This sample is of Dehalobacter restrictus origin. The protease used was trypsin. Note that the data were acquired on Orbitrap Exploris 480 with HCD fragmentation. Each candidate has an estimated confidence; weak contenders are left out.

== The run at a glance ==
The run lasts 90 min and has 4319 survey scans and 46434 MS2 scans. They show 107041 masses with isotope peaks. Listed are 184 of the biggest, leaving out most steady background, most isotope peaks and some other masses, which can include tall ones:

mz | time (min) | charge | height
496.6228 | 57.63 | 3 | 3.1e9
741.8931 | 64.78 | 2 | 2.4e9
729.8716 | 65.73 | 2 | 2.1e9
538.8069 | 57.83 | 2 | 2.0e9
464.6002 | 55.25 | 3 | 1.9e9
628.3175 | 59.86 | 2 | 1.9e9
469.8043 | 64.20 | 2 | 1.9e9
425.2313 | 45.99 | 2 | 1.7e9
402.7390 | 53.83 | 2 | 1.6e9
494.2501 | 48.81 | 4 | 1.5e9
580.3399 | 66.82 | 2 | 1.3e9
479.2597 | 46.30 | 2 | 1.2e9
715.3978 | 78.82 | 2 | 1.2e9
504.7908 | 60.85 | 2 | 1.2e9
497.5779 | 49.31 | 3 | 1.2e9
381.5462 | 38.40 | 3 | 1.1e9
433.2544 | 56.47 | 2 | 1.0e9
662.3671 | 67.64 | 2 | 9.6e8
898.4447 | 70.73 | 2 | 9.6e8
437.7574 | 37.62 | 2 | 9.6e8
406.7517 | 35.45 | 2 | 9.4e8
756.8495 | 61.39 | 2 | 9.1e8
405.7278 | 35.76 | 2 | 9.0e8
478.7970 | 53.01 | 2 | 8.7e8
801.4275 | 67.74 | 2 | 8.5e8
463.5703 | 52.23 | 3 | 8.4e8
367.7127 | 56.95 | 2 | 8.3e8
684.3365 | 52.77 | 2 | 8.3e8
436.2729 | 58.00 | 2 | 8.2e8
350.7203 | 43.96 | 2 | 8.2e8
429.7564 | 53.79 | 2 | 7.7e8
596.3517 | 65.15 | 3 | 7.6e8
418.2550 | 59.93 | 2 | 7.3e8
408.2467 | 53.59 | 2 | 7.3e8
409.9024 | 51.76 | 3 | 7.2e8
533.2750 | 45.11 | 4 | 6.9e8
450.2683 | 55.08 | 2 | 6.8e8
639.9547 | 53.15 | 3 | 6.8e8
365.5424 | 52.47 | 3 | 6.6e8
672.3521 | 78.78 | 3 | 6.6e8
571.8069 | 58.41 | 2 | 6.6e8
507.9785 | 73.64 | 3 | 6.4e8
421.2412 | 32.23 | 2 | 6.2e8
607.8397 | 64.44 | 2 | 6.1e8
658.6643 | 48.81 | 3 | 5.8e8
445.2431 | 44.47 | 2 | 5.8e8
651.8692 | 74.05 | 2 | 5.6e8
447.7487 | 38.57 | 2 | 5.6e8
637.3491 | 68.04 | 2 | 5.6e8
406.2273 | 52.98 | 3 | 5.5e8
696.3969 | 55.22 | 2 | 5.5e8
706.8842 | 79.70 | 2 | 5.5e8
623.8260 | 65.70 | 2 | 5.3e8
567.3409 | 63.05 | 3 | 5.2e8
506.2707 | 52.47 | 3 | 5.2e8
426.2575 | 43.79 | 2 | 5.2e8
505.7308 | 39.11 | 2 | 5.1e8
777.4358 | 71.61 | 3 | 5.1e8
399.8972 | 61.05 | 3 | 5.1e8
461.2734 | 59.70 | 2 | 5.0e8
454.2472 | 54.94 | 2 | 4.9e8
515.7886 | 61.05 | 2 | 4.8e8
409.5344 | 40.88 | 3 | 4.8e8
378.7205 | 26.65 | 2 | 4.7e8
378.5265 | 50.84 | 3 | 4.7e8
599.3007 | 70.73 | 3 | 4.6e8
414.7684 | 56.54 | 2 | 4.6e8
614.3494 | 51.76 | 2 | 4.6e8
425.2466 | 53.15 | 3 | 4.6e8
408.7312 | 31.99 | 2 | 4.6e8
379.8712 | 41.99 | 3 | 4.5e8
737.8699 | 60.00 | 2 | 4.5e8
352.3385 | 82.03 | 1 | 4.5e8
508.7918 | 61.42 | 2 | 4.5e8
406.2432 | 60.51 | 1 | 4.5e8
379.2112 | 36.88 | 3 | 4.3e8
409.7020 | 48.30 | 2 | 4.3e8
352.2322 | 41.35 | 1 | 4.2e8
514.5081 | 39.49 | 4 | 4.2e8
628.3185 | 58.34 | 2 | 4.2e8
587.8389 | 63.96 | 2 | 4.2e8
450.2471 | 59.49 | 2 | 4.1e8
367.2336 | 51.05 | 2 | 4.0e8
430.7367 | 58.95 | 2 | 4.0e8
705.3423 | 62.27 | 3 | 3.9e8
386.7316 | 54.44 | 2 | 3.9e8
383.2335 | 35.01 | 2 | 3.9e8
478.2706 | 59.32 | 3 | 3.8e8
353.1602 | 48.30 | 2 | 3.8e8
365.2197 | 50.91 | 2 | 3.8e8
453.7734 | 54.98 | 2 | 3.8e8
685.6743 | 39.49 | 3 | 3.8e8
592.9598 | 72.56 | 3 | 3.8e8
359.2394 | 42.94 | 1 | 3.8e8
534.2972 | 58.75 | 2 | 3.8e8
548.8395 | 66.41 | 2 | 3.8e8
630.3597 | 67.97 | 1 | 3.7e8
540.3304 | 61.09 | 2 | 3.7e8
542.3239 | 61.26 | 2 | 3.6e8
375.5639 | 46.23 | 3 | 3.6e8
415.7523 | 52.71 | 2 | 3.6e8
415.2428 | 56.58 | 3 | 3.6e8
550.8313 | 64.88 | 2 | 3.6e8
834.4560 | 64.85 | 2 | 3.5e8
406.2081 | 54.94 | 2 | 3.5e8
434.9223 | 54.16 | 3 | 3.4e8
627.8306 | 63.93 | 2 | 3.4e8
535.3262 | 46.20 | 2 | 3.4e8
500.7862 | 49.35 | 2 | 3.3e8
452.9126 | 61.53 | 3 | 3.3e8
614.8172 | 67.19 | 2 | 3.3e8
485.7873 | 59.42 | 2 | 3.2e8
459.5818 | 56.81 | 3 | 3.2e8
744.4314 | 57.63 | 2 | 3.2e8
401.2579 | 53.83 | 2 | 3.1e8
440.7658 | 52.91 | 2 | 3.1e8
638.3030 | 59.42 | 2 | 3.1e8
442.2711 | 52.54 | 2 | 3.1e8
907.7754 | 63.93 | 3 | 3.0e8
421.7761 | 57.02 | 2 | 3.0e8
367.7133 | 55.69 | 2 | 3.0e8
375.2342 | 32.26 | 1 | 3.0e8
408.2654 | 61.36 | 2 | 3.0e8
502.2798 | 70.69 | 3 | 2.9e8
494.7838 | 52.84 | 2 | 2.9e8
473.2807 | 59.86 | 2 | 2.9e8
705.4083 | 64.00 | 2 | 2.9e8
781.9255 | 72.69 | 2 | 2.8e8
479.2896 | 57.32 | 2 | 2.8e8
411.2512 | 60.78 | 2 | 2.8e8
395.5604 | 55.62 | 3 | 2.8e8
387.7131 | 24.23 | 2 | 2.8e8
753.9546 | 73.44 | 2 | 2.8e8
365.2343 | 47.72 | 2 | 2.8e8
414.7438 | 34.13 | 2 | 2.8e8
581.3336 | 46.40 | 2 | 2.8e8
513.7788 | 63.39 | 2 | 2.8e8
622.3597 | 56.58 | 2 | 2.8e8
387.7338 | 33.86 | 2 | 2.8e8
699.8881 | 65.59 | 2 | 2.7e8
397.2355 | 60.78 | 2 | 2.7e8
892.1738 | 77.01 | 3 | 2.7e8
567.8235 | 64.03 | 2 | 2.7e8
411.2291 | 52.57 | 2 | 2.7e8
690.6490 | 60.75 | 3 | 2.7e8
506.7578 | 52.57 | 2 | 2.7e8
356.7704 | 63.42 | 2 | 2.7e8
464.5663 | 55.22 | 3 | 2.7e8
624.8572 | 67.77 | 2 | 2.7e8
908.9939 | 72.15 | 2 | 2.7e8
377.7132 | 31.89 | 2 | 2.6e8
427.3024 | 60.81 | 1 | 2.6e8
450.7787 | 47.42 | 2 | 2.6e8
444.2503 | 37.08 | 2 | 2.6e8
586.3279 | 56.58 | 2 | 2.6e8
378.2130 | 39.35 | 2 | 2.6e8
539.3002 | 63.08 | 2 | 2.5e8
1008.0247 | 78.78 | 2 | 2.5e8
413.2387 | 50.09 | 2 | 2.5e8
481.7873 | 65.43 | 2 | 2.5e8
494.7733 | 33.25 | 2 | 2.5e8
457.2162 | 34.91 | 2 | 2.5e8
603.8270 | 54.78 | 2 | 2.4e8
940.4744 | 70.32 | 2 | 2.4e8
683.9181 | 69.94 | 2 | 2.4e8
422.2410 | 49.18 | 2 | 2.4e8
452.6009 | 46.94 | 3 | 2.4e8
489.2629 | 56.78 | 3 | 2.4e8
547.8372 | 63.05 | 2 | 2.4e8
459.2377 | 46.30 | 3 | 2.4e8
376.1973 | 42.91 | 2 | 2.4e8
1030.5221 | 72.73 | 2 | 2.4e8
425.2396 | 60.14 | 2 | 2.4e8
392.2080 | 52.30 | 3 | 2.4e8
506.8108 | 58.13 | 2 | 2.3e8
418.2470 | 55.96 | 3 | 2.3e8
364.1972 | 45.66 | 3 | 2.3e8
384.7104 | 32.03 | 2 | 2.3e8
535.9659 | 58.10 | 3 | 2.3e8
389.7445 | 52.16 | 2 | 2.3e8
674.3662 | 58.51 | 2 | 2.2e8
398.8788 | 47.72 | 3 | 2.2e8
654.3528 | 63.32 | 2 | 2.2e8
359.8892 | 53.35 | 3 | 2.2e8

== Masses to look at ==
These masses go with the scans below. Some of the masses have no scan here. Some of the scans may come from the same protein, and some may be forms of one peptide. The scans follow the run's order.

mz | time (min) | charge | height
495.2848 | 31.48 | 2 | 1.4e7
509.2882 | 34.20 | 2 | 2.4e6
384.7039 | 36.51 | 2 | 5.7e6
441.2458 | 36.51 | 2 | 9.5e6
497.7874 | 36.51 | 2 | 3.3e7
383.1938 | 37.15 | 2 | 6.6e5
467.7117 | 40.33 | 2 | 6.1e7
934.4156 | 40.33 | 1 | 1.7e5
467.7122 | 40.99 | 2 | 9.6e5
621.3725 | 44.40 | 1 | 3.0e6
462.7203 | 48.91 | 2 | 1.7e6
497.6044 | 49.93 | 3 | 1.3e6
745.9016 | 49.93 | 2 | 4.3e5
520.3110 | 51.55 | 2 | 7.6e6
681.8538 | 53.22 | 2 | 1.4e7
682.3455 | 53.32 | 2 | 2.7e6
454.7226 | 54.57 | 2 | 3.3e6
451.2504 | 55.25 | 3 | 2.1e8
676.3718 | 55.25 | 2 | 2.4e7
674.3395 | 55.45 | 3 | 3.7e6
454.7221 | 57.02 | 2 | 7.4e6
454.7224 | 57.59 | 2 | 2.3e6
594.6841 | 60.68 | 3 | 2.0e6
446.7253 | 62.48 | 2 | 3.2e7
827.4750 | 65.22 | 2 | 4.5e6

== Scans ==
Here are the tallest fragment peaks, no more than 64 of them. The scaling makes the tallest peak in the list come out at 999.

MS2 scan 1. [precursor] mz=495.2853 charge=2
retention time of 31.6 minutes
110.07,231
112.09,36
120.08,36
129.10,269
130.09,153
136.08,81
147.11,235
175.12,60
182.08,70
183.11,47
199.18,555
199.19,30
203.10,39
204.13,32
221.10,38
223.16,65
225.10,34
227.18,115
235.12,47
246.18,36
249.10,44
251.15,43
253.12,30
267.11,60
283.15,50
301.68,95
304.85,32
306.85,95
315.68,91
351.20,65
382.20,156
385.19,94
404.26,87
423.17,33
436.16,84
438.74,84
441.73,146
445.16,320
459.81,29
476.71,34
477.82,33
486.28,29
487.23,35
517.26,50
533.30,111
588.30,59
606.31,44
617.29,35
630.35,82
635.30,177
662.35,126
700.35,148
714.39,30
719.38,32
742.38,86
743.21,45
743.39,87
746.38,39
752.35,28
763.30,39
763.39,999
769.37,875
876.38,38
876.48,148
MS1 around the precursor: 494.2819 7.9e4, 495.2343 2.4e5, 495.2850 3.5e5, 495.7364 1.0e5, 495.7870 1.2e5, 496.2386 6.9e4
Matched peaks: 147.11 -> y1, 404.26 -> y3, 533.30 -> y4, 662.35 -> y5, 763.39 -> y6, 382.20 -> y6++, 876.48 -> y7, 438.74 -> y7++, 227.18 -> b2, 129.10 -> y1-H2O, 130.09 -> y1-NH3, 199.18 -> a2, 486.28 -> parent-H2O++, 112.09 -> R-NH3 immonium
Top hit: IITEETRK
P(correct): 99%
From: Ketol-acid reductoisomerase (NADP(+)) (ilvC, A0A857DHG1)

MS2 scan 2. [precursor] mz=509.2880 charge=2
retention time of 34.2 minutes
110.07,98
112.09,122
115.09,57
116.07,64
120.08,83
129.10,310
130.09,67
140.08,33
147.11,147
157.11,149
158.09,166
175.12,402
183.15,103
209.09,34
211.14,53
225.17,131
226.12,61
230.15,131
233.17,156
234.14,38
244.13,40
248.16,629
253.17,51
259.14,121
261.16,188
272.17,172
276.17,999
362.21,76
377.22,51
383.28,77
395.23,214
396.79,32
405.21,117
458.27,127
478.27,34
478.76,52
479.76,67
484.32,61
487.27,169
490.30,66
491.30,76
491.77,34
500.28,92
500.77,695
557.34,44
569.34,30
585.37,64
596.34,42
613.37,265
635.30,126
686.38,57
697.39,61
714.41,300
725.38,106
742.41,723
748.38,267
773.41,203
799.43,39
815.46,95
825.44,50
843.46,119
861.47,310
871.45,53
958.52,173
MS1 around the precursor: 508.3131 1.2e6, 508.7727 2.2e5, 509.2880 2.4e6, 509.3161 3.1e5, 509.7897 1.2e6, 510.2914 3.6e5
Matched peaks: 175.12 -> y1, 276.17 -> y2, 405.21 -> y3, 635.30 -> y5, 748.38 -> y6, 861.47 -> y7, 383.28 -> b3, 484.32 -> b4, 613.37 -> b5, 742.41 -> b6, 843.46 -> b7, 157.11 -> y1-H2O, 158.09 -> y1-NH3, 259.14 -> y2-NH3, 253.17 -> b2-NH3, 596.34 -> b5-NH3, 725.38 -> b6-NH3, 825.44 -> b7-H2O, 585.37 -> a5, 714.41 -> a6, 815.46 -> a7, 500.28 -> parent-H2O++, 500.77 -> parent-NH3++, 112.09 -> R-NH3 immonium
Top hit: RIITEETR
P(correct): 99%
From: Ketol-acid reductoisomerase (NADP(+)) (ilvC, A0A857DHG1)

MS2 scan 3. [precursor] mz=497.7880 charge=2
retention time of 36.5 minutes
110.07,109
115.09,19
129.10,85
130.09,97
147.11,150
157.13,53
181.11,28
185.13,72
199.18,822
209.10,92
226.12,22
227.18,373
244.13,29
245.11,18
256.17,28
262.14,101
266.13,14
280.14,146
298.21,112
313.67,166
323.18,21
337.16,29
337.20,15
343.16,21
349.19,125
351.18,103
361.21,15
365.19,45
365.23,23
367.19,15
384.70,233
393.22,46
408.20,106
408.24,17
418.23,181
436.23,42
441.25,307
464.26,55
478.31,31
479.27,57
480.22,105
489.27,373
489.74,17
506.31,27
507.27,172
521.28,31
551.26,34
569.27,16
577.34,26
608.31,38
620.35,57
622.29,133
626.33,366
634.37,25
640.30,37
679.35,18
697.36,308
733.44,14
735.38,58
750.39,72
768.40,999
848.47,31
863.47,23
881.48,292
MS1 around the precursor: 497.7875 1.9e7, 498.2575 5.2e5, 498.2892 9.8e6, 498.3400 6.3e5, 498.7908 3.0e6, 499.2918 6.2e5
Matched peaks: 147.11 -> y1, 262.14 -> y2, 361.21 -> y3, 418.23 -> y4, 489.27 -> y5, 626.33 -> y6, 313.67 -> y6++, 697.36 -> y7, 349.19 -> y7++, 768.40 -> y8, 384.70 -> y8++, 881.48 -> y9, 441.25 -> y9++, 227.18 -> b2, 298.21 -> b3, 506.31 -> b5, 577.34 -> b6, 634.37 -> b7, 733.44 -> b8, 848.47 -> b9, 129.10 -> y1-H2O, 130.09 -> y1-NH3, 244.13 -> y2-H2O, 245.11 -> y2-NH3, 608.31 -> y6-H2O, 679.35 -> y7-H2O, 750.39 -> y8-H2O, 863.47 -> y9-H2O, 199.18 -> a2, 478.31 -> a5, 157.13 -> int LA-CO, 181.11 -> int AH-CO, 185.13 -> int LA, 209.10 -> int AH, 256.17 -> int LAA, 266.13 -> int HAG, 280.14 -> int AAH, 337.16 -> int AHAG, 343.16 -> int AGVD, 351.18 -> int AAHA, 365.19 -> int HAGV, 393.22 -> int LAAH, 110.07 -> H immonium
Top hit: ILAAHAGVDK
P(correct): 99%
From: 3-isopropylmalate dehydratase large subunit (leuC, A0A857DJJ4)

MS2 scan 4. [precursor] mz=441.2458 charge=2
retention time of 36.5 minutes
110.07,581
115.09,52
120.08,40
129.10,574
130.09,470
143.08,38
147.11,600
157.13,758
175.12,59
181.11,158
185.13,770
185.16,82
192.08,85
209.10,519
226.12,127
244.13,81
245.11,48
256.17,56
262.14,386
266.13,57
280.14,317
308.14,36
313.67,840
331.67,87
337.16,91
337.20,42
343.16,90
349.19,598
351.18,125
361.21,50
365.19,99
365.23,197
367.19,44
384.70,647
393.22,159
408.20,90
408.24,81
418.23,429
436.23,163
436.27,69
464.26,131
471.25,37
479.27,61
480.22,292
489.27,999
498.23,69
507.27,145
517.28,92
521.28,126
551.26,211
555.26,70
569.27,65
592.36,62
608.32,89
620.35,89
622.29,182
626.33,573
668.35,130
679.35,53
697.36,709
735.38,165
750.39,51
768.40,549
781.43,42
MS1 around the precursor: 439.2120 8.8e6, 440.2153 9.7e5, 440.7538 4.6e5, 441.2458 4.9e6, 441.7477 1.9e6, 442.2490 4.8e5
Against scan 3, the neutral mass is about 113.08 Da lighter. The two peak together, so the shorter may have broken off the longer in the ion source. Shared peaks include scan 3's y4, y5, y6, y6++, y7, y7++, y8 and y8++. Shifted by that mass: that scan's b3 to 185.13 (b2 here), b5 to 393.22 (b4 here), b6 to 464.26 (b5 here), b7 to 521.28 (b6 here), b8 to 620.35 (b7 here).
Matched peaks: 147.11 -> y1, 262.14 -> y2, 361.21 -> y3, 418.23 -> y4, 489.27 -> y5, 626.33 -> y6, 313.67 -> y6++, 697.36 -> y7, 349.19 -> y7++, 768.40 -> y8, 384.70 -> y8++, 185.13 -> b2, 256.17 -> b3, 393.22 -> b4, 464.26 -> b5, 521.28 -> b6, 620.35 -> b7, 735.38 -> b8, 129.10 -> y1-H2O, 130.09 -> y1-NH3, 244.13 -> y2-H2O, 245.11 -> y2-NH3, 471.25 -> y5-H2O, 608.32 -> y6-H2O, 679.35 -> y7-H2O, 750.39 -> y8-H2O, 157.13 -> a2, 365.23 -> a4, 436.27 -> a5, 592.36 -> a7, 115.09 -> int AA-CO, 143.08 -> int AA, 181.11 -> int AH-CO, 209.10 -> int AH, 266.13 -> int HAG, 280.14 -> int AAH, 337.16 -> int AHAG, 343.16 -> int AGVD, 351.18 -> int AAHA, 365.19 -> int HAGV, 110.07 -> H immonium
Top hit: LAAHAGVDK
P(correct): 99%
From: 3-isopropylmalate dehydratase large subunit (leuC, A0A857DJJ4)

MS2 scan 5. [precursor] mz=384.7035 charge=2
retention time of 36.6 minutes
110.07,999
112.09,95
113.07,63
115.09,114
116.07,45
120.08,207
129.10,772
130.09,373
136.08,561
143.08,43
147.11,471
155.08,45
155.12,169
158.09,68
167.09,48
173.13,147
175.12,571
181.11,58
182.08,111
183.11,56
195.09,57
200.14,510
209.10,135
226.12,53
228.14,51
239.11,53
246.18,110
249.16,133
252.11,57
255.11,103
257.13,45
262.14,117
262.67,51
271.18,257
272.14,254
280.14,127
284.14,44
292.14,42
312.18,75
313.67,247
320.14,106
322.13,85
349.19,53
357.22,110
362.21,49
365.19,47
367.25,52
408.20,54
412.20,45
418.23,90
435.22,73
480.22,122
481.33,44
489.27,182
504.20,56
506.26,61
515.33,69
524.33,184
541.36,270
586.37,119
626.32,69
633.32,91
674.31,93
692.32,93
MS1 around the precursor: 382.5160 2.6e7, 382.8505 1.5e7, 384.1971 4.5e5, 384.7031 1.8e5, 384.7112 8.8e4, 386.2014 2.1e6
Against scan 4, this peptide measures about 113.08 Da lighter. The two peak together, so the shorter may have broken off the longer in the ion source. The peaks in common include that scan's y1, y2, y4, y5, y6, y6++ and y7++. Moved by the same mass: scan 4's b3 to 143.08 (b2 here), b4 to 280.14 (b3 here), b6 to 408.20 (b5 here).
Matched peaks: 147.11 -> y1, 262.14 -> y2, 418.23 -> y4, 489.27 -> y5, 626.32 -> y6, 313.67 -> y6++, 349.19 -> y7++, 143.08 -> b2, 280.14 -> b3, 408.20 -> b5, 129.10 -> y1-H2O, 130.09 -> y1-NH3, 115.09 -> a2, 228.14 -> int AGV, 365.19 -> int HAGV, 110.07 -> H immonium
Top hit: AAHAGVDK
P(correct): 99%
From: 3-isopropylmalate dehydratase large subunit (leuC, A0A857DJJ4)

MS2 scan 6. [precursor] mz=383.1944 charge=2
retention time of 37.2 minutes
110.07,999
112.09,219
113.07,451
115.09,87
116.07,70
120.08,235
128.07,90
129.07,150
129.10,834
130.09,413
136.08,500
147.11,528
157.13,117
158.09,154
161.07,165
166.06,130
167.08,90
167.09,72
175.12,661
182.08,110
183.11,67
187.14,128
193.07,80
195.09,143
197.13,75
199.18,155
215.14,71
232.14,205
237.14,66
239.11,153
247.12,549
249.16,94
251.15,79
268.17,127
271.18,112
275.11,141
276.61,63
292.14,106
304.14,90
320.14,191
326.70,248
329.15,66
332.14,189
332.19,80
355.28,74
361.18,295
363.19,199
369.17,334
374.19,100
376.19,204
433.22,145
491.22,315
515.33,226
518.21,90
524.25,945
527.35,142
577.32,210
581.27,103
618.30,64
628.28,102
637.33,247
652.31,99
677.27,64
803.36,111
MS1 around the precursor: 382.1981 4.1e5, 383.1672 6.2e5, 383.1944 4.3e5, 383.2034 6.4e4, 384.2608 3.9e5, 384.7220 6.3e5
Matched peaks: nothing assigned
Top hit: unknown

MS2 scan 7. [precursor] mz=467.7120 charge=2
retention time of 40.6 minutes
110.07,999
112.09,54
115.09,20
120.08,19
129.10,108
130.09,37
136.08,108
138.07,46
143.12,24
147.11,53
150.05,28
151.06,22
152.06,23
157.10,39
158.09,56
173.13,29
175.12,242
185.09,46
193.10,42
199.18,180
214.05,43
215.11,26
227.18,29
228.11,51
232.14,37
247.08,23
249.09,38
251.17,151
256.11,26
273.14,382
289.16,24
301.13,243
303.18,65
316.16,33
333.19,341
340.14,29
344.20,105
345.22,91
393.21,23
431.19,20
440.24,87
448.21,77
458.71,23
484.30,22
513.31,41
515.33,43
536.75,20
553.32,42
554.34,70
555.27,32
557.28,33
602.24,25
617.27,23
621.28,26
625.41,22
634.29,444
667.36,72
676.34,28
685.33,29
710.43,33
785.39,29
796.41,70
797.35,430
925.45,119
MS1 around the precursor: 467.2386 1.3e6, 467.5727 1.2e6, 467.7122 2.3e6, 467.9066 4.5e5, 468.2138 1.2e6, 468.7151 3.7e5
Matched peaks: 175.12 -> y1, 232.14 -> y2, 333.19 -> y3, 448.21 -> y4, 634.29 -> y5, 797.35 -> y6, 301.13 -> b2, 602.24 -> b4, 158.09 -> y1-NH3, 215.11 -> y2-NH3, 316.16 -> y3-NH3, 431.19 -> y4-NH3, 617.27 -> y5-NH3, 273.14 -> a2, 458.71 -> parent-H2O++, 110.07 -> H immonium, 112.09 -> R-NH3 immonium, 136.08 -> Y immonium
Top hit: HYWDTGR
P(correct): 99%
From: 3-isopropylmalate dehydratase large subunit (leuC, A0A857DJJ4)
Probable co-eluting peptide: LITM[Oxidation]EENLHQR, 3+, precursor 467.24. Ions: 227.18 -> b2, 303.18 -> y2, 440.24 -> y3, 553.32 -> y4, 667.36 -> y5, 796.41 -> y6, 925.45 -> y7

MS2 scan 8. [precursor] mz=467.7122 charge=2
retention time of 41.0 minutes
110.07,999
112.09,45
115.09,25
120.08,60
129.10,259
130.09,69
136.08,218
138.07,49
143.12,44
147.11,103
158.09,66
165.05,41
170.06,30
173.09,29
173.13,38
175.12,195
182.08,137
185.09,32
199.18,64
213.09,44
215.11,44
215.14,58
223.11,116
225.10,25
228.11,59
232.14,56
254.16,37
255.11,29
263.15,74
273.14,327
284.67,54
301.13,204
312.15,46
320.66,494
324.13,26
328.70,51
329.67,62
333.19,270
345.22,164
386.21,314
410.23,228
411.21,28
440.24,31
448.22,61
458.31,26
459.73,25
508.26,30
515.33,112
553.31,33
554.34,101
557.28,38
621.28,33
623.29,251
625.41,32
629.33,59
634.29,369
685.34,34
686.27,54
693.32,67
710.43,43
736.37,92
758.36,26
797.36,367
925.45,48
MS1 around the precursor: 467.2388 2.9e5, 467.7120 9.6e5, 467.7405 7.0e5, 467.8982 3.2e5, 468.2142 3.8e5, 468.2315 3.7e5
Same precursor as scan 7 and at about the same time. Shared peaks include that scan's b2, y1, y2, y3, y4, y5 and y6.
Matched peaks: 175.12 -> y1, 232.14 -> y2, 333.19 -> y3, 448.22 -> y4, 634.29 -> y5, 797.36 -> y6, 301.13 -> b2, 158.09 -> y1-NH3, 215.11 -> y2-NH3, 273.14 -> a2, 110.07 -> H immonium, 112.09 -> R-NH3 immonium, 136.08 -> Y immonium
Top hit: HYWDTGR
P(correct): 99%
From: 3-isopropylmalate dehydratase large subunit (leuC, A0A857DJJ4)

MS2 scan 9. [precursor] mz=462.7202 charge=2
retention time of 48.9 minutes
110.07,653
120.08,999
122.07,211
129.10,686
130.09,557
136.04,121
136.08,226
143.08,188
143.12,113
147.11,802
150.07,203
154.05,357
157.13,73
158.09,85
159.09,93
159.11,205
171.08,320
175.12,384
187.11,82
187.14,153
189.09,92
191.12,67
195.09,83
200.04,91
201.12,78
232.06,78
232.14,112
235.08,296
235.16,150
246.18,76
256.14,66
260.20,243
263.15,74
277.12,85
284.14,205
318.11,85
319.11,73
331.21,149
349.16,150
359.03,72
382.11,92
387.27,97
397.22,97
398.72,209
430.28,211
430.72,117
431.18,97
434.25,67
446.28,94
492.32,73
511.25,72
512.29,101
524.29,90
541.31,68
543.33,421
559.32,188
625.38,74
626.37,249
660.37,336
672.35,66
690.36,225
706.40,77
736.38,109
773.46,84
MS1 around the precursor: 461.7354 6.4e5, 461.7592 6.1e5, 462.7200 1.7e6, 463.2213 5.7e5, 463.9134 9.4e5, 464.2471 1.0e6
Matched peaks: 147.11 -> y1, 260.20 -> y2, 446.28 -> y3, 543.33 -> y4, 690.36 -> y5, 235.08 -> b2, 382.11 -> b3, 129.10 -> y1-H2O, 130.09 -> y1-NH3, 626.37 -> y5-CH4SO, 171.08 -> b2-CH4SO, 318.11 -> b3-CH4SO, 430.72 -> parent-CH4SO++, 397.22 -> int PWL, 431.18 -> int M[Oxidation]PW, 159.09 -> W immonium
Top hit: SM[Oxidation]M[Oxidation]PWLK
P(correct): 99%
From: Ketol-acid reductoisomerase (NADP(+)) (ilvC, A0A857DHG1)

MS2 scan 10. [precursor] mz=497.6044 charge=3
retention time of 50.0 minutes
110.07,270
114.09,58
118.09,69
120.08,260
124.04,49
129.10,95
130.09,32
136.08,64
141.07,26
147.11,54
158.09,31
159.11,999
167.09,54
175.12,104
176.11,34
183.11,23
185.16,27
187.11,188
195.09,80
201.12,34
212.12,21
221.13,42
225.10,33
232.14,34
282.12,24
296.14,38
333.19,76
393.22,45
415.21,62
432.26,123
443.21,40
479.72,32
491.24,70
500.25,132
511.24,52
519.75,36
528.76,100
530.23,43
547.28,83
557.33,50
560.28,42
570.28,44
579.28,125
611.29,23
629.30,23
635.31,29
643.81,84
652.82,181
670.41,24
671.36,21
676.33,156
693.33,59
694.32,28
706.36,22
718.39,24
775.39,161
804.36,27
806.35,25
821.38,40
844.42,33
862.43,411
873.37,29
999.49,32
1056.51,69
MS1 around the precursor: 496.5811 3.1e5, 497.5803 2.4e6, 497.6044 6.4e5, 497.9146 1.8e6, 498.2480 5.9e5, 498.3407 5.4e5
Matched peaks: 175.12 -> y1, 393.22 -> y3, 579.28 -> y5, 693.33 -> y6, 557.33 -> b5, 670.41 -> b6, 158.09 -> y1-NH3, 804.36 -> y7-NH3, 120.08 -> F immonium
Top hit: KVLSEIQNGEFAR
P(correct): 90%
From: Ketol-acid reductoisomerase (NADP(+)) (ilvC, A0A857DHG1)

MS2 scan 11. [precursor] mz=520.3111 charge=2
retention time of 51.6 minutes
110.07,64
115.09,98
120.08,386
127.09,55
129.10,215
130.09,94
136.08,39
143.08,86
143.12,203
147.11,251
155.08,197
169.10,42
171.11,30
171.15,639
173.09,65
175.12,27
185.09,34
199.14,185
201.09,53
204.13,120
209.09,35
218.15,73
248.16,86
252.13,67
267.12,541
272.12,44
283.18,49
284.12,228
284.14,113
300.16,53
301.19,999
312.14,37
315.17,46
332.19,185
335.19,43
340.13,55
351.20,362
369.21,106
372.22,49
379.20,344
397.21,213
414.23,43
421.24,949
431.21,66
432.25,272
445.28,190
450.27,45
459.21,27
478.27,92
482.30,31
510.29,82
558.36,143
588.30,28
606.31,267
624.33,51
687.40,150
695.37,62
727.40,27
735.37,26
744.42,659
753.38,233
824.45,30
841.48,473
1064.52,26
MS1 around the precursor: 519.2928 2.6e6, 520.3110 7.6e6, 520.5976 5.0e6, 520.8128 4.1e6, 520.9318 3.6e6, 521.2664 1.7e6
Matched peaks: 147.11 -> y1, 218.15 -> y2, 332.19 -> y3, 445.28 -> y4, 558.36 -> y5, 687.40 -> y6, 744.42 -> y7, 841.48 -> y8, 421.24 -> y8++, 199.14 -> b2, 129.10 -> y1-H2O, 130.09 -> y1-NH3, 315.17 -> y3-NH3, 727.40 -> y7-NH3, 824.45 -> y8-NH3, 171.15 -> a2, 284.12 -> int PGE, 300.16 -> int GEI, 397.21 -> int PGEI, 510.29 -> int PGEII, 624.33 -> int PGEIIN
Top hit: VVPGEIINAK
P(correct): 99%
From: 3-isopropylmalate dehydratase large subunit (leuC, A0A857DJJ4)

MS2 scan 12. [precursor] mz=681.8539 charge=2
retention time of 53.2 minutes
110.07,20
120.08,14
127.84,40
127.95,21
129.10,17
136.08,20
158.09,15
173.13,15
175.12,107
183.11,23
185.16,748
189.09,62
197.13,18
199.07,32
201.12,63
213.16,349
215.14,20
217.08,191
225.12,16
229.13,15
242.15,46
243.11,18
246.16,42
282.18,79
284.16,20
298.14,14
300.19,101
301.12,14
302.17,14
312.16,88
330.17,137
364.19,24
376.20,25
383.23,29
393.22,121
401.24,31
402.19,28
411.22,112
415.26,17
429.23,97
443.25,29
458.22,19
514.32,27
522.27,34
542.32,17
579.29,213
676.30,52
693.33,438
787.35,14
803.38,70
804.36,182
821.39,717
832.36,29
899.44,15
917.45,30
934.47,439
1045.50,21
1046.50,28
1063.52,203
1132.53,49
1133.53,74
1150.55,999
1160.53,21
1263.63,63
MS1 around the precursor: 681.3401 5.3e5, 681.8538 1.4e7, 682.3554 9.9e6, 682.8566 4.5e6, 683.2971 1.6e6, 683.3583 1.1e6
Relative to scan 10, this peptide measures about 128.10 Da lighter. Shared peaks include scan 10's y1, y3, y5 and y6. Shifted by that mass: that scan's b5 to 429.23 (b4 here), b6 to 542.32 (b5 here).
Matched peaks: 175.12 -> y1, 246.16 -> y2, 393.22 -> y3, 522.27 -> y4, 579.29 -> y5, 693.33 -> y6, 821.39 -> y7, 934.47 -> y8, 1063.52 -> y9, 1150.55 -> y10, 1263.63 -> y11, 213.16 -> b2, 300.19 -> b3, 429.23 -> b4, 542.32 -> b5, 158.09 -> y1-NH3, 229.13 -> y2-NH3, 376.20 -> y3-NH3, 676.30 -> y6-NH3, 803.38 -> y7-H2O, 804.36 -> y7-NH3, 402.19 -> y7-H2O++, 917.45 -> y8-NH3, 1045.50 -> y9-H2O, 1046.50 -> y9-NH3, 1132.53 -> y10-H2O, 1133.53 -> y10-NH3, 282.18 -> b3-H2O, 411.22 -> b4-H2O, 185.16 -> a2, 401.24 -> a4, 514.32 -> a5, 173.13 -> int LS-CO, 183.11 -> int LS-H2O, 189.09 -> int SE-CO, 199.07 -> int SE-H2O, 201.12 -> int LS, 217.08 -> int SE, 242.15 -> int IQ, 243.11 -> int QN, 301.12 -> int NGE, 312.16 -> int LSE-H2O, 330.17 -> int LSE, 443.25 -> int LSEI, 458.22 -> int SEIQ, 120.08 -> F immonium
Top hit: VLSEIQNGEFAR
P(correct): 99%
From: Ketol-acid reductoisomerase (NADP(+)) (ilvC, A0A857DHG1)

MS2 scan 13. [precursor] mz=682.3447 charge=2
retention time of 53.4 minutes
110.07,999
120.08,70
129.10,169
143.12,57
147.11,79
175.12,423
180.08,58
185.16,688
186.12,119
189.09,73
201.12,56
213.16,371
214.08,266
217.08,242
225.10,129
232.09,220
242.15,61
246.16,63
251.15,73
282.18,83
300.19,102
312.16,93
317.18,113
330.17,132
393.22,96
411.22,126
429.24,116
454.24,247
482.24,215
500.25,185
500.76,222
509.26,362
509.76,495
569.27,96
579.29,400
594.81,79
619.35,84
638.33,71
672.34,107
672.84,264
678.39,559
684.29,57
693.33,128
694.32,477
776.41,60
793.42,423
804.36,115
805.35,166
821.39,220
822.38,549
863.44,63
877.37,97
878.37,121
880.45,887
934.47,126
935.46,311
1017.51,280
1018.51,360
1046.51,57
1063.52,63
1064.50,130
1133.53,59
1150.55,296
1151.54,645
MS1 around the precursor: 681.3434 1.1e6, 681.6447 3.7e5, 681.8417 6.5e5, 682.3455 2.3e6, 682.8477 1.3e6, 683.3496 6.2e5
Compared with scan 12, the neutral mass is about 0.98 Da heavier. Recurring here: scan 12's b2, b3, b4, y1, y2, y3 and y5. Shifted by that mass: scan 12's y6 to 694.32, y7 to 822.38, y8 to 935.46, y9 to 1064.50, y10 to 1151.54.
Matched peaks: 175.12 -> y1, 246.16 -> y2, 393.22 -> y3, 579.29 -> y5, 694.32 -> y6, 822.38 -> y7, 935.46 -> y8, 1064.50 -> y9, 1151.54 -> y10, 213.16 -> b2, 300.19 -> b3, 429.24 -> b4, 804.36 -> y7-H2O, 805.35 -> y7-NH3, 1133.53 -> y10-H2O, 282.18 -> b3-H2O, 411.22 -> b4-H2O, 185.16 -> a2, 312.16 -> int LSE-H2O, 330.17 -> int LSE, 120.08 -> F immonium
Top hit: VLSEIQN[Deamidated]GEFAR
P(correct): 98%
From: Ketol-acid reductoisomerase (NADP(+)) (ilvC, A0A857DHG1)

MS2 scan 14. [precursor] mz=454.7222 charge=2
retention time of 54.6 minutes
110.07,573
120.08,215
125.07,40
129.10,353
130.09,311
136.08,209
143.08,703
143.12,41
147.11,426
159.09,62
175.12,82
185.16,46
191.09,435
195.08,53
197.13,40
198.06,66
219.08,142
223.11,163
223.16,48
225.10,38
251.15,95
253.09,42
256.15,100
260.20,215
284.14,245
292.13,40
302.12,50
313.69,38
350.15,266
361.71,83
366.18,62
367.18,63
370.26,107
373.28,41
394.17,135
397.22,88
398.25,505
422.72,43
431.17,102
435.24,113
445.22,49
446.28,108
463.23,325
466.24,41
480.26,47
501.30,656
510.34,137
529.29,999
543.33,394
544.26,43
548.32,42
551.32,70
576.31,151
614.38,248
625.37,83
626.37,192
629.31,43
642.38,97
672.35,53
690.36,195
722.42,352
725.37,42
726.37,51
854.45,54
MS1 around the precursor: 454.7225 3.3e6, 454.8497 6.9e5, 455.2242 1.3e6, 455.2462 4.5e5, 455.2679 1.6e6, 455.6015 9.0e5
Compared with scan 9, this peptide measures about 16.00 Da lighter. Shared peaks include that scan's y1, y2, y3, y4 and y5. Moved by the same mass: that scan's b2 to 219.08.
Matched peaks: 147.11 -> y1, 260.20 -> y2, 446.28 -> y3, 543.33 -> y4, 690.36 -> y5, 219.08 -> b2, 129.10 -> y1-H2O, 130.09 -> y1-NH3, 626.37 -> y5-CH4SO, 302.12 -> b3-CH4SO, 191.09 -> a2, 422.72 -> parent-CH4SO++, 397.22 -> int PWL, 431.17 -> int M[Oxidation]PW, 544.26 -> int M[Oxidation]PWL, 159.09 -> W immonium
Top hit: SMM[Oxidation]PWLK
P(correct): 99%
From: Ketol-acid reductoisomerase (NADP(+)) (ilvC, A0A857DHG1)
Probable co-eluting peptide: RIGAMIPDHLIK, 3+, precursor 455.27. Ions: 373.28 -> y3, 398.25 -> b4, 510.34 -> y4, 529.29 -> b5, 625.37 -> y5, 642.38 -> b6, 722.42 -> y6, 854.45 -> b8

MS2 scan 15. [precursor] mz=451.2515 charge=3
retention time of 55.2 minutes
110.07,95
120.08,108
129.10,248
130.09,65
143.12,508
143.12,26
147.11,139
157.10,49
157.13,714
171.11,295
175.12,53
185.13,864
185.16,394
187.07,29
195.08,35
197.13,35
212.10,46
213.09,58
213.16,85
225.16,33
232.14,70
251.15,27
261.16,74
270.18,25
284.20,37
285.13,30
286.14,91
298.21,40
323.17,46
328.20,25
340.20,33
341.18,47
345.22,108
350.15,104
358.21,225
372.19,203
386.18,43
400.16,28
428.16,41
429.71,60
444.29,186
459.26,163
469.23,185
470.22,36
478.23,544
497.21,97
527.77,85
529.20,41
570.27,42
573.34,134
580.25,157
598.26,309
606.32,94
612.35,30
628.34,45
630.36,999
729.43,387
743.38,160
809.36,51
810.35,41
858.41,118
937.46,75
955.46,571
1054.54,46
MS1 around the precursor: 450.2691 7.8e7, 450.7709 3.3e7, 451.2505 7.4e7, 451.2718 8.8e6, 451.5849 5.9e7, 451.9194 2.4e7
Matched peaks: 147.11 -> y1, 261.16 -> y2, 358.21 -> y3, 459.26 -> y4, 606.32 -> y5, 743.38 -> y6, 372.19 -> y6++, 858.41 -> y7, 429.71 -> y7++, 955.46 -> y8, 478.23 -> y8++, 1054.54 -> y9, 527.77 -> y9++, 185.13 -> b2, 298.21 -> b3, 129.10 -> y1-H2O, 130.09 -> y1-NH3, 340.20 -> y3-H2O, 341.18 -> y3-NH3, 937.46 -> y8-H2O, 469.23 -> y8-H2O++, 157.13 -> a2, 185.16 -> int LV-CO, 197.13 -> int VP, 212.10 -> int PN, 213.09 -> int PD, 213.16 -> int LV, 284.20 -> int ALV, 285.13 -> int HF, 350.15 -> int PDH, 386.18 -> int HFT, 400.16 -> int DHF, 497.21 -> int PDHF, 598.26 -> int PDHFT, 110.07 -> H immonium, 120.08 -> F immonium
Top hit: IALVPDHFTPNK
P(correct): 99%
From: 3-isopropylmalate dehydratase large subunit (leuC, A0A857DJJ4)

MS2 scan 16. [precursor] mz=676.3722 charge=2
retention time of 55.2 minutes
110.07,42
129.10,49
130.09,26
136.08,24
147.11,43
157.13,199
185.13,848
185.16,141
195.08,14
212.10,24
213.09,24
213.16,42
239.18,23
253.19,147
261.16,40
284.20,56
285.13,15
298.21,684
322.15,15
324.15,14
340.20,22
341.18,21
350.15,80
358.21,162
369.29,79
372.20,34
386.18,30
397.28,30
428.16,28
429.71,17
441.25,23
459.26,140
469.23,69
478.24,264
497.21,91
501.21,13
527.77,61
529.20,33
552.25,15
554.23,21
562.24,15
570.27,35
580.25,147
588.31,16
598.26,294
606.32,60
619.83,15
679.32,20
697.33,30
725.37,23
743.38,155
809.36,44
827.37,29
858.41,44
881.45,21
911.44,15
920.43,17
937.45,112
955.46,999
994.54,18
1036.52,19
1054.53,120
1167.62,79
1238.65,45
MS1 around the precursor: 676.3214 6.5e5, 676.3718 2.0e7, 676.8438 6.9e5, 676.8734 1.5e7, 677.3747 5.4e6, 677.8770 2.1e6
The same neutral mass as scan 15, at another charge and at about the same time. Shared peaks include that scan's y6, y6++, y7, y7++, y8, y8++, y9 and y9++.
Matched peaks: 147.11 -> y1, 261.16 -> y2, 358.21 -> y3, 459.26 -> y4, 606.32 -> y5, 743.38 -> y6, 372.20 -> y6++, 858.41 -> y7, 429.71 -> y7++, 955.46 -> y8, 478.24 -> y8++, 1054.53 -> y9, 527.77 -> y9++, 1167.62 -> y10, 1238.65 -> y11, 619.83 -> y11++, 185.13 -> b2, 298.21 -> b3, 397.28 -> b4, 994.54 -> b9, 129.10 -> y1-H2O, 130.09 -> y1-NH3, 340.20 -> y3-H2O, 341.18 -> y3-NH3, 441.25 -> y4-H2O, 588.31 -> y5-H2O, 725.37 -> y6-H2O, 937.45 -> y8-H2O, 469.23 -> y8-H2O++, 1036.52 -> y9-H2O, 157.13 -> a2, 369.29 -> a4, 185.16 -> int LV-CO, 212.10 -> int PN, 213.09 -> int PD, 213.16 -> int LV, 284.20 -> int ALV, 285.13 -> int HF, 350.15 -> int PDH, 386.18 -> int HFT, 497.21 -> int PDHF, 501.21 -> int DHFT, 598.26 -> int PDHFT, 110.07 -> H immonium
Top hit: IALVPDHFTPNK
P(correct): 99%
From: 3-isopropylmalate dehydratase large subunit (leuC, A0A857DJJ4)

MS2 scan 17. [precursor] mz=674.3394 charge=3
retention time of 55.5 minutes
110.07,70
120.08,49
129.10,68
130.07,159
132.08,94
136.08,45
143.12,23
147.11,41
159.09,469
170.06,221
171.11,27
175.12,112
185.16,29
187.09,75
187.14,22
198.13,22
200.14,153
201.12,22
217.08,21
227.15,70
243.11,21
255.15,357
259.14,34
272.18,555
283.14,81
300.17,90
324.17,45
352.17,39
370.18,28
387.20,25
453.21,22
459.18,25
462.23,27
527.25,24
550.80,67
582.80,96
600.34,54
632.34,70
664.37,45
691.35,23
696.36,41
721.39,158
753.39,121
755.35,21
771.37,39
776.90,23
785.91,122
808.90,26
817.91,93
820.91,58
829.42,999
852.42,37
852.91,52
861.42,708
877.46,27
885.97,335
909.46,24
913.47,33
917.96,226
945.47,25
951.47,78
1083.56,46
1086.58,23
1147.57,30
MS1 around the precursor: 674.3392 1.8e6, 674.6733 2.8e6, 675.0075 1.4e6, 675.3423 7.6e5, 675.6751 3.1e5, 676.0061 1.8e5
Matched peaks: 175.12 -> y1, 755.35 -> y6, 951.47 -> y8, 582.80 -> y10++, 632.34 -> y11++, 696.36 -> y12++, 753.39 -> y13++, 817.91 -> y14++, 861.42 -> y15++, 917.96 -> y16++, 300.17 -> b2, 387.20 -> b3, 259.14 -> y2-NH3, 691.35 -> y6-CH4SO, 1147.57 -> y10-NH3, 550.80 -> y10-CH4SO++, 600.34 -> y11-CH4SO++, 664.37 -> y12-CH4SO++, 721.39 -> y13-CH4SO++, 785.91 -> y14-CH4SO++, 808.90 -> y14-H2O++, 829.42 -> y15-CH4SO++, 852.42 -> y15-H2O++, 852.91 -> y15-NH3++, 885.97 -> y16-CH4SO++, 272.18 -> a2, 201.12 -> int LS, 217.08 -> int SE, 243.11 -> int NQ, 459.18 -> int SENQ, 120.08 -> F immonium, 159.09 -> W immonium
Top hit: WLSENQVGRPVFNAM[Oxidation]TR
P(correct): 99%
From: Ketol-acid reductoisomerase (NADP(+)) (ilvC, A0A857DHG1)

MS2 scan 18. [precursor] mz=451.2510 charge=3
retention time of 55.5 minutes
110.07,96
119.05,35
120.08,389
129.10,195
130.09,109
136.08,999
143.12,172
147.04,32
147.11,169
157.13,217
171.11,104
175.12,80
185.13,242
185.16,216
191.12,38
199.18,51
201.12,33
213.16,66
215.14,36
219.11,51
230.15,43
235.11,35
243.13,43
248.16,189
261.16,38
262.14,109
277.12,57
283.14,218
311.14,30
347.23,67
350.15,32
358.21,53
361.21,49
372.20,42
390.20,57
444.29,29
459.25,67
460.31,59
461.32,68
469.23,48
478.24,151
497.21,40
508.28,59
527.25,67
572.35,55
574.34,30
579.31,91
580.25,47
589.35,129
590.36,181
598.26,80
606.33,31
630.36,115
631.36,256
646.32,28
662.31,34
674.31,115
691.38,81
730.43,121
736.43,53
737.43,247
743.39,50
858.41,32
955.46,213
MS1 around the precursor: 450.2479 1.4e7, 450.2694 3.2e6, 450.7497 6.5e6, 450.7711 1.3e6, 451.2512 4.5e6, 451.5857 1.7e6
Same neutral mass as scan 16, at another charge and at about the same time. Recurring here: scan 16's y3, y4, y5, y6, y6++, y7, y8 and y8++.
Matched peaks: 147.11 -> y1, 261.16 -> y2, 358.21 -> y3, 459.25 -> y4, 606.33 -> y5, 743.39 -> y6, 372.20 -> y6++, 858.41 -> y7, 955.46 -> y8, 478.24 -> y8++, 185.13 -> b2, 129.10 -> y1-H2O, 130.09 -> y1-NH3, 469.23 -> y8-H2O++, 157.13 -> a2, 350.15 -> int PDH, 497.21 -> int PDHF, 598.26 -> int PDHFT, 110.07 -> H immonium, 120.08 -> F immonium
Top hit: IALVPDHFTPNK
P(correct): 99%
From: 3-isopropylmalate dehydratase large subunit (leuC, A0A857DJJ4)
Probable co-eluting peptide: YFELVTK, 2+, precursor 450.25. Ions: 248.16 -> y2, 311.14 -> b2, 347.23 -> y3, 460.31 -> y4, 589.35 -> y5, 736.43 -> y6

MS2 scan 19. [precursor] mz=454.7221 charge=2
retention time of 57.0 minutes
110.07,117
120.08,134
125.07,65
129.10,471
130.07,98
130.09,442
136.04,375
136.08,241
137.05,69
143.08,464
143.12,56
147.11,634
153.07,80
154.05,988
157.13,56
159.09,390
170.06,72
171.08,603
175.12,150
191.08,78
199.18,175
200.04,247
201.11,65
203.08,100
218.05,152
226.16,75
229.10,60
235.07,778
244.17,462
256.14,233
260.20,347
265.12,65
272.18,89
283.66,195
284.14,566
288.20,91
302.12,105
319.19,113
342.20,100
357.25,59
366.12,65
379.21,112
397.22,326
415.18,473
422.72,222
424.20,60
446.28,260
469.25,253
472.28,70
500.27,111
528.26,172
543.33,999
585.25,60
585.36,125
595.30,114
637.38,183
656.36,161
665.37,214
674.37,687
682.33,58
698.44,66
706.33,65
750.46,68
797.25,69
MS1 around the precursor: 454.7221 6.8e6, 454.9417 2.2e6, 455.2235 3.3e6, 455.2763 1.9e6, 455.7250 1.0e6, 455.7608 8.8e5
Same precursor as scan 14, but 2 min later. A modification may sit on another residue here, which would move the fragments between the two sites. The peaks in common include scan 14's y1, y2, y3 and y4.
Matched peaks: 147.11 -> y1, 260.20 -> y2, 446.28 -> y3, 543.33 -> y4, 674.37 -> y5, 235.07 -> b2, 366.12 -> b3, 129.10 -> y1-H2O, 130.09 -> y1-NH3, 171.08 -> b2-CH4SO, 302.12 -> b3-CH4SO, 585.25 -> b5-CH4SO, 422.72 -> parent-CH4SO++, 397.22 -> int PWL, 415.18 -> int MPW, 528.26 -> int MPWL, 159.09 -> W immonium
Top hit: SM[Oxidation]MPWLK
P(correct): 99%
From: Ketol-acid reductoisomerase (NADP(+)) (ilvC, A0A857DHG1)

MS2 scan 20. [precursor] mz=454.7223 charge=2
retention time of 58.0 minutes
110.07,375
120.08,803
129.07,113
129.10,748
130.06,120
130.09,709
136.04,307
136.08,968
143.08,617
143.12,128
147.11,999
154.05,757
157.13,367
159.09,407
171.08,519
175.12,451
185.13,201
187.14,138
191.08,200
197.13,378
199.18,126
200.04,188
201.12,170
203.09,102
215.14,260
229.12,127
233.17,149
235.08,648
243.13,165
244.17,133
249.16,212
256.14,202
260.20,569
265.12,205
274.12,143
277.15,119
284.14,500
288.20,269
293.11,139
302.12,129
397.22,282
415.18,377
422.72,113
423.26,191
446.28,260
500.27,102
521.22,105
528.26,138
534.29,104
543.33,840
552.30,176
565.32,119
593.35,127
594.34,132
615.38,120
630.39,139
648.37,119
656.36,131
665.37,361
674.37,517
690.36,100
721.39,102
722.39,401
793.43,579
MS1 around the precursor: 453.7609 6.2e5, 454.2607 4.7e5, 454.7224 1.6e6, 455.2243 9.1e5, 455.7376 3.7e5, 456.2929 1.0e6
Same precursor as scan 14, but 3 min later. A modification may sit on another residue here, which would move the fragments between the two sites. The peaks in common include that scan's y1, y2, y3 and y4.
Matched peaks: 147.11 -> y1, 260.20 -> y2, 446.28 -> y3, 543.33 -> y4, 674.37 -> y5, 235.08 -> b2, 129.10 -> y1-H2O, 130.09 -> y1-NH3, 171.08 -> b2-CH4SO, 302.12 -> b3-CH4SO, 422.72 -> parent-CH4SO++, 397.22 -> int PWL, 415.18 -> int MPW, 528.26 -> int MPWL, 159.09 -> W immonium
Top hit: SM[Oxidation]MPWLK
P(correct): 98%
From: Ketol-acid reductoisomerase (NADP(+)) (ilvC, A0A857DHG1)

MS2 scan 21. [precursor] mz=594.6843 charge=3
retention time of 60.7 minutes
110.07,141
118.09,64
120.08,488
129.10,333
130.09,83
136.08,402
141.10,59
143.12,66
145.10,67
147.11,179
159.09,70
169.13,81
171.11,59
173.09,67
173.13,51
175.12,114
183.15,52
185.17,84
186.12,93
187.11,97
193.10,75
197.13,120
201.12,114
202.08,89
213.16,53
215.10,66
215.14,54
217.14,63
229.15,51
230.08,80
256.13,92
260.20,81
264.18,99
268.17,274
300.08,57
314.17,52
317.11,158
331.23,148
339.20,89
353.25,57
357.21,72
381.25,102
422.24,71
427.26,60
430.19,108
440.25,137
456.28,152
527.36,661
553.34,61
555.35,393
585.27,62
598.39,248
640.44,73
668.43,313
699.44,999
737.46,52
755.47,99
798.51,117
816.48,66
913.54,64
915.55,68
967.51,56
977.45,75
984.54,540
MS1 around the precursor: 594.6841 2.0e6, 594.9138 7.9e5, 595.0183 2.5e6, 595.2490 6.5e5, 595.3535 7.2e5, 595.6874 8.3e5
Matched peaks: 147.11 -> y1, 260.20 -> y2, 331.23 -> y3, 527.36 -> y5, 264.18 -> y5++, 598.39 -> y6, 699.44 -> y7, 798.51 -> y8, 913.54 -> y9, 357.21 -> b3, 456.28 -> b4, 555.35 -> b5, 668.43 -> b6, 755.47 -> b7, 984.54 -> b9, 129.10 -> y1-H2O, 130.09 -> y1-NH3, 339.20 -> b3-H2O, 737.46 -> b7-H2O, 967.51 -> b9-NH3, 640.44 -> a6, 143.12 -> int VA-CO, 145.10 -> int TA-CO, 169.13 -> int PV-CO, 171.11 -> int VA, 173.09 -> int TA, 173.13 -> int LS-CO, 185.17 -> int VL-CO, 187.11 -> int DV-CO, 197.13 -> int PV, 201.12 -> int LS, 202.08 -> int SN, 213.16 -> int VL, 215.10 -> int DV, 230.08 -> int ND, 268.17 -> int APV, 314.17 -> int DVV, 317.11 -> int SND, 381.25 -> int PVAI, 427.26 -> int LDVV, 430.19 -> int LSND
Top hit: KLDVVLSNDVTAPVAIK
P(correct): 99%
From: 3-isopropylmalate dehydratase large subunit (leuC, A0A857DJJ4)

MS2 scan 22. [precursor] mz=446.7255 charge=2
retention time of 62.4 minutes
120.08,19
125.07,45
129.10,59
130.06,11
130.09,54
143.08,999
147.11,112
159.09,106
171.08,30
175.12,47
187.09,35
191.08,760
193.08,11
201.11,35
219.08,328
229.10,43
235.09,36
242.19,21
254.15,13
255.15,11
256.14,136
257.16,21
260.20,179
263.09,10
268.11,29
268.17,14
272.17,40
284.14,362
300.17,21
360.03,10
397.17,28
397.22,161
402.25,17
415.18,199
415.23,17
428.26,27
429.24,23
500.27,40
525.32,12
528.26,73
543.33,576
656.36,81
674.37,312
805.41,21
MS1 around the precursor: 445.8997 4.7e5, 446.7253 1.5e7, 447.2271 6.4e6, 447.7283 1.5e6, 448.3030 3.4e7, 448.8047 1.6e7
Relative to scan 19, the neutral mass is about 15.99 Da lighter. Shared peaks include scan 19's y1, y2, y4 and y5. Moved by the same mass: scan 19's b2 to 219.08.
Matched peaks: 147.11 -> y1, 260.20 -> y2, 543.33 -> y4, 674.37 -> y5, 805.41 -> y6, 219.08 -> b2, 129.10 -> y1-H2O, 130.09 -> y1-NH3, 242.19 -> y2-H2O, 525.32 -> y4-H2O, 191.08 -> a2, 201.11 -> int MP-CO, 229.10 -> int MP, 235.09 -> int MM-CO, 256.14 -> int PW-CO, 263.09 -> int MM, 272.17 -> int WL-CO, 284.14 -> int PW, 300.17 -> int WL, 397.22 -> int PWL, 415.18 -> int MPW, 528.26 -> int MPWL, 159.09 -> W immonium
Top hit: SMMPWLK
P(correct): 98%
From: Ketol-acid reductoisomerase (NADP(+)) (ilvC, A0A857DHG1)

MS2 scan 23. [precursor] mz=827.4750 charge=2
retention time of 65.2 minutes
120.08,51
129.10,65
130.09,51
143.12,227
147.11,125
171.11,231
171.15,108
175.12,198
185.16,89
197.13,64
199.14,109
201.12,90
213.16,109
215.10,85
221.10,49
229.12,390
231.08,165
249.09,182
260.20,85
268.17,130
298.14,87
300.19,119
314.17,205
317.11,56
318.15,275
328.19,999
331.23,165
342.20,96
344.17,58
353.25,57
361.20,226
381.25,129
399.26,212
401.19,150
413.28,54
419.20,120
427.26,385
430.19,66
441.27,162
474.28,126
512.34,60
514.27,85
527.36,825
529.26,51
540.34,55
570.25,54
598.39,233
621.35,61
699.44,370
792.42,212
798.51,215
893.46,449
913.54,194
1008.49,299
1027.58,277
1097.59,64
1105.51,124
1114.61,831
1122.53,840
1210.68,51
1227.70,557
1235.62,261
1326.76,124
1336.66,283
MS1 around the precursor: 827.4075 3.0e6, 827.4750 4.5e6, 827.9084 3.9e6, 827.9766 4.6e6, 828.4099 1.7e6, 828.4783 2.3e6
Against scan 21, the neutral mass is about 128.10 Da lighter. The peaks in common include scan 21's y1, y2, y3, y5, y6, y7, y8 and y9. Shifted by that mass: scan 21's b3 to 229.12 (b2 here), b4 to 328.19 (b3 here), b5 to 427.26 (b4 here), b6 to 540.34 (b5 here).
Matched peaks: 147.11 -> y1, 260.20 -> y2, 331.23 -> y3, 527.36 -> y5, 598.39 -> y6, 699.44 -> y7, 798.51 -> y8, 913.54 -> y9, 1027.58 -> y10, 1114.61 -> y11, 1227.70 -> y12, 1326.76 -> y13, 229.12 -> b2, 328.19 -> b3, 427.26 -> b4, 540.34 -> b5, 129.10 -> y1-H2O, 130.09 -> y1-NH3, 413.28 -> y4-NH3, 1097.59 -> y11-NH3, 1210.68 -> y12-NH3, 201.12 -> a2, 300.19 -> a3, 399.26 -> a4, 512.34 -> a5, 171.15 -> int VV-CO, 185.16 -> int VL-CO, 197.13 -> int PV, 199.14 -> int VV, 213.16 -> int VL, 215.10 -> int DV, 268.17 -> int APV, 314.17 -> int DVV, 317.11 -> int SND, 381.25 -> int PVAI, 430.19 -> int LSND
Top hit: LDVVLSNDVTAPVAIK
P(correct): 99%
From: 3-isopropylmalate dehydratase large subunit (leuC, A0A857DJJ4)
Probable co-eluting peptide: GIM[Oxidation]TLNDTGNFIWR, 2+, precursor 827.41. Ions: 171.11 -> b2, 175.12 -> y1, 318.15 -> b3, 361.20 -> y2, 419.20 -> b4, 474.28 -> y3, 621.35 -> y4, 792.42 -> y6, 893.46 -> y7, 1008.49 -> y8, 1122.53 -> y9, 1235.62 -> y10, 1336.66 -> y11

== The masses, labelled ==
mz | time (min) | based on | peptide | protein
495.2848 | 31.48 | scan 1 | IITEETRK | ilvC
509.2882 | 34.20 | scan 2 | RIITEETR | ilvC
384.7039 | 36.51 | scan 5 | AAHAGVDK | leuC
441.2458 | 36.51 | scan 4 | LAAHAGVDK | leuC
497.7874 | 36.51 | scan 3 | ILAAHAGVDK | leuC
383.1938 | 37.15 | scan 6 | unknown | -
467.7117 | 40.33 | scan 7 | HYWDTGR | leuC
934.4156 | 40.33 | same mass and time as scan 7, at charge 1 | HYWDTGR | leuC
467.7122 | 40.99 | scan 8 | HYWDTGR | leuC
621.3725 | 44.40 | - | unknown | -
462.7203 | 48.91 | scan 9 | SM[Oxidation]M[Oxidation]PWLK | ilvC
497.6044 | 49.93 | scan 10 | KVLSEIQNGEFAR | ilvC
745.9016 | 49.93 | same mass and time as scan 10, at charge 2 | KVLSEIQNGEFAR | ilvC
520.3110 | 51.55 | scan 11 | VVPGEIINAK | leuC
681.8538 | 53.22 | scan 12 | VLSEIQNGEFAR | ilvC
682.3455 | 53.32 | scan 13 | VLSEIQN[Deamidated]GEFAR | ilvC
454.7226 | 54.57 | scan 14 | SMM[Oxidation]PWLK | ilvC
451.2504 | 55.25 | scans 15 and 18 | IALVPDHFTPNK | leuC
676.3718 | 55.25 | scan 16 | IALVPDHFTPNK | leuC
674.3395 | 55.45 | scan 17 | WLSENQVGRPVFNAM[Oxidation]TR | ilvC
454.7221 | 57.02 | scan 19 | SM[Oxidation]MPWLK | ilvC
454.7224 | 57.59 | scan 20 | SM[Oxidation]MPWLK | ilvC
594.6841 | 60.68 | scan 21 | KLDVVLSNDVTAPVAIK | leuC
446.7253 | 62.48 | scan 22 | SMMPWLK | ilvC
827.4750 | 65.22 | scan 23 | LDVVLSNDVTAPVAIK | leuC

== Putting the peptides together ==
- Scans 1, 2, 9, 10, 12, 13, 14, 17, 19, 20 and 22: 6 peptides of Ketol-acid reductoisomerase (NADP(+)) (ilvC, A0A857DHG1). These scans cover residues 265-273, 277-289, 291-307 and 323-329 of its 331 residues.
- Scans 3, 4, 5, 7, 8, 11, 15, 16, 18, 21 and 23: 8 peptides of 3-isopropylmalate dehydratase large subunit (leuC, A0A857DJJ4). These scans cover residues 9-44, 60-71 and 93-99 of its 424 residues.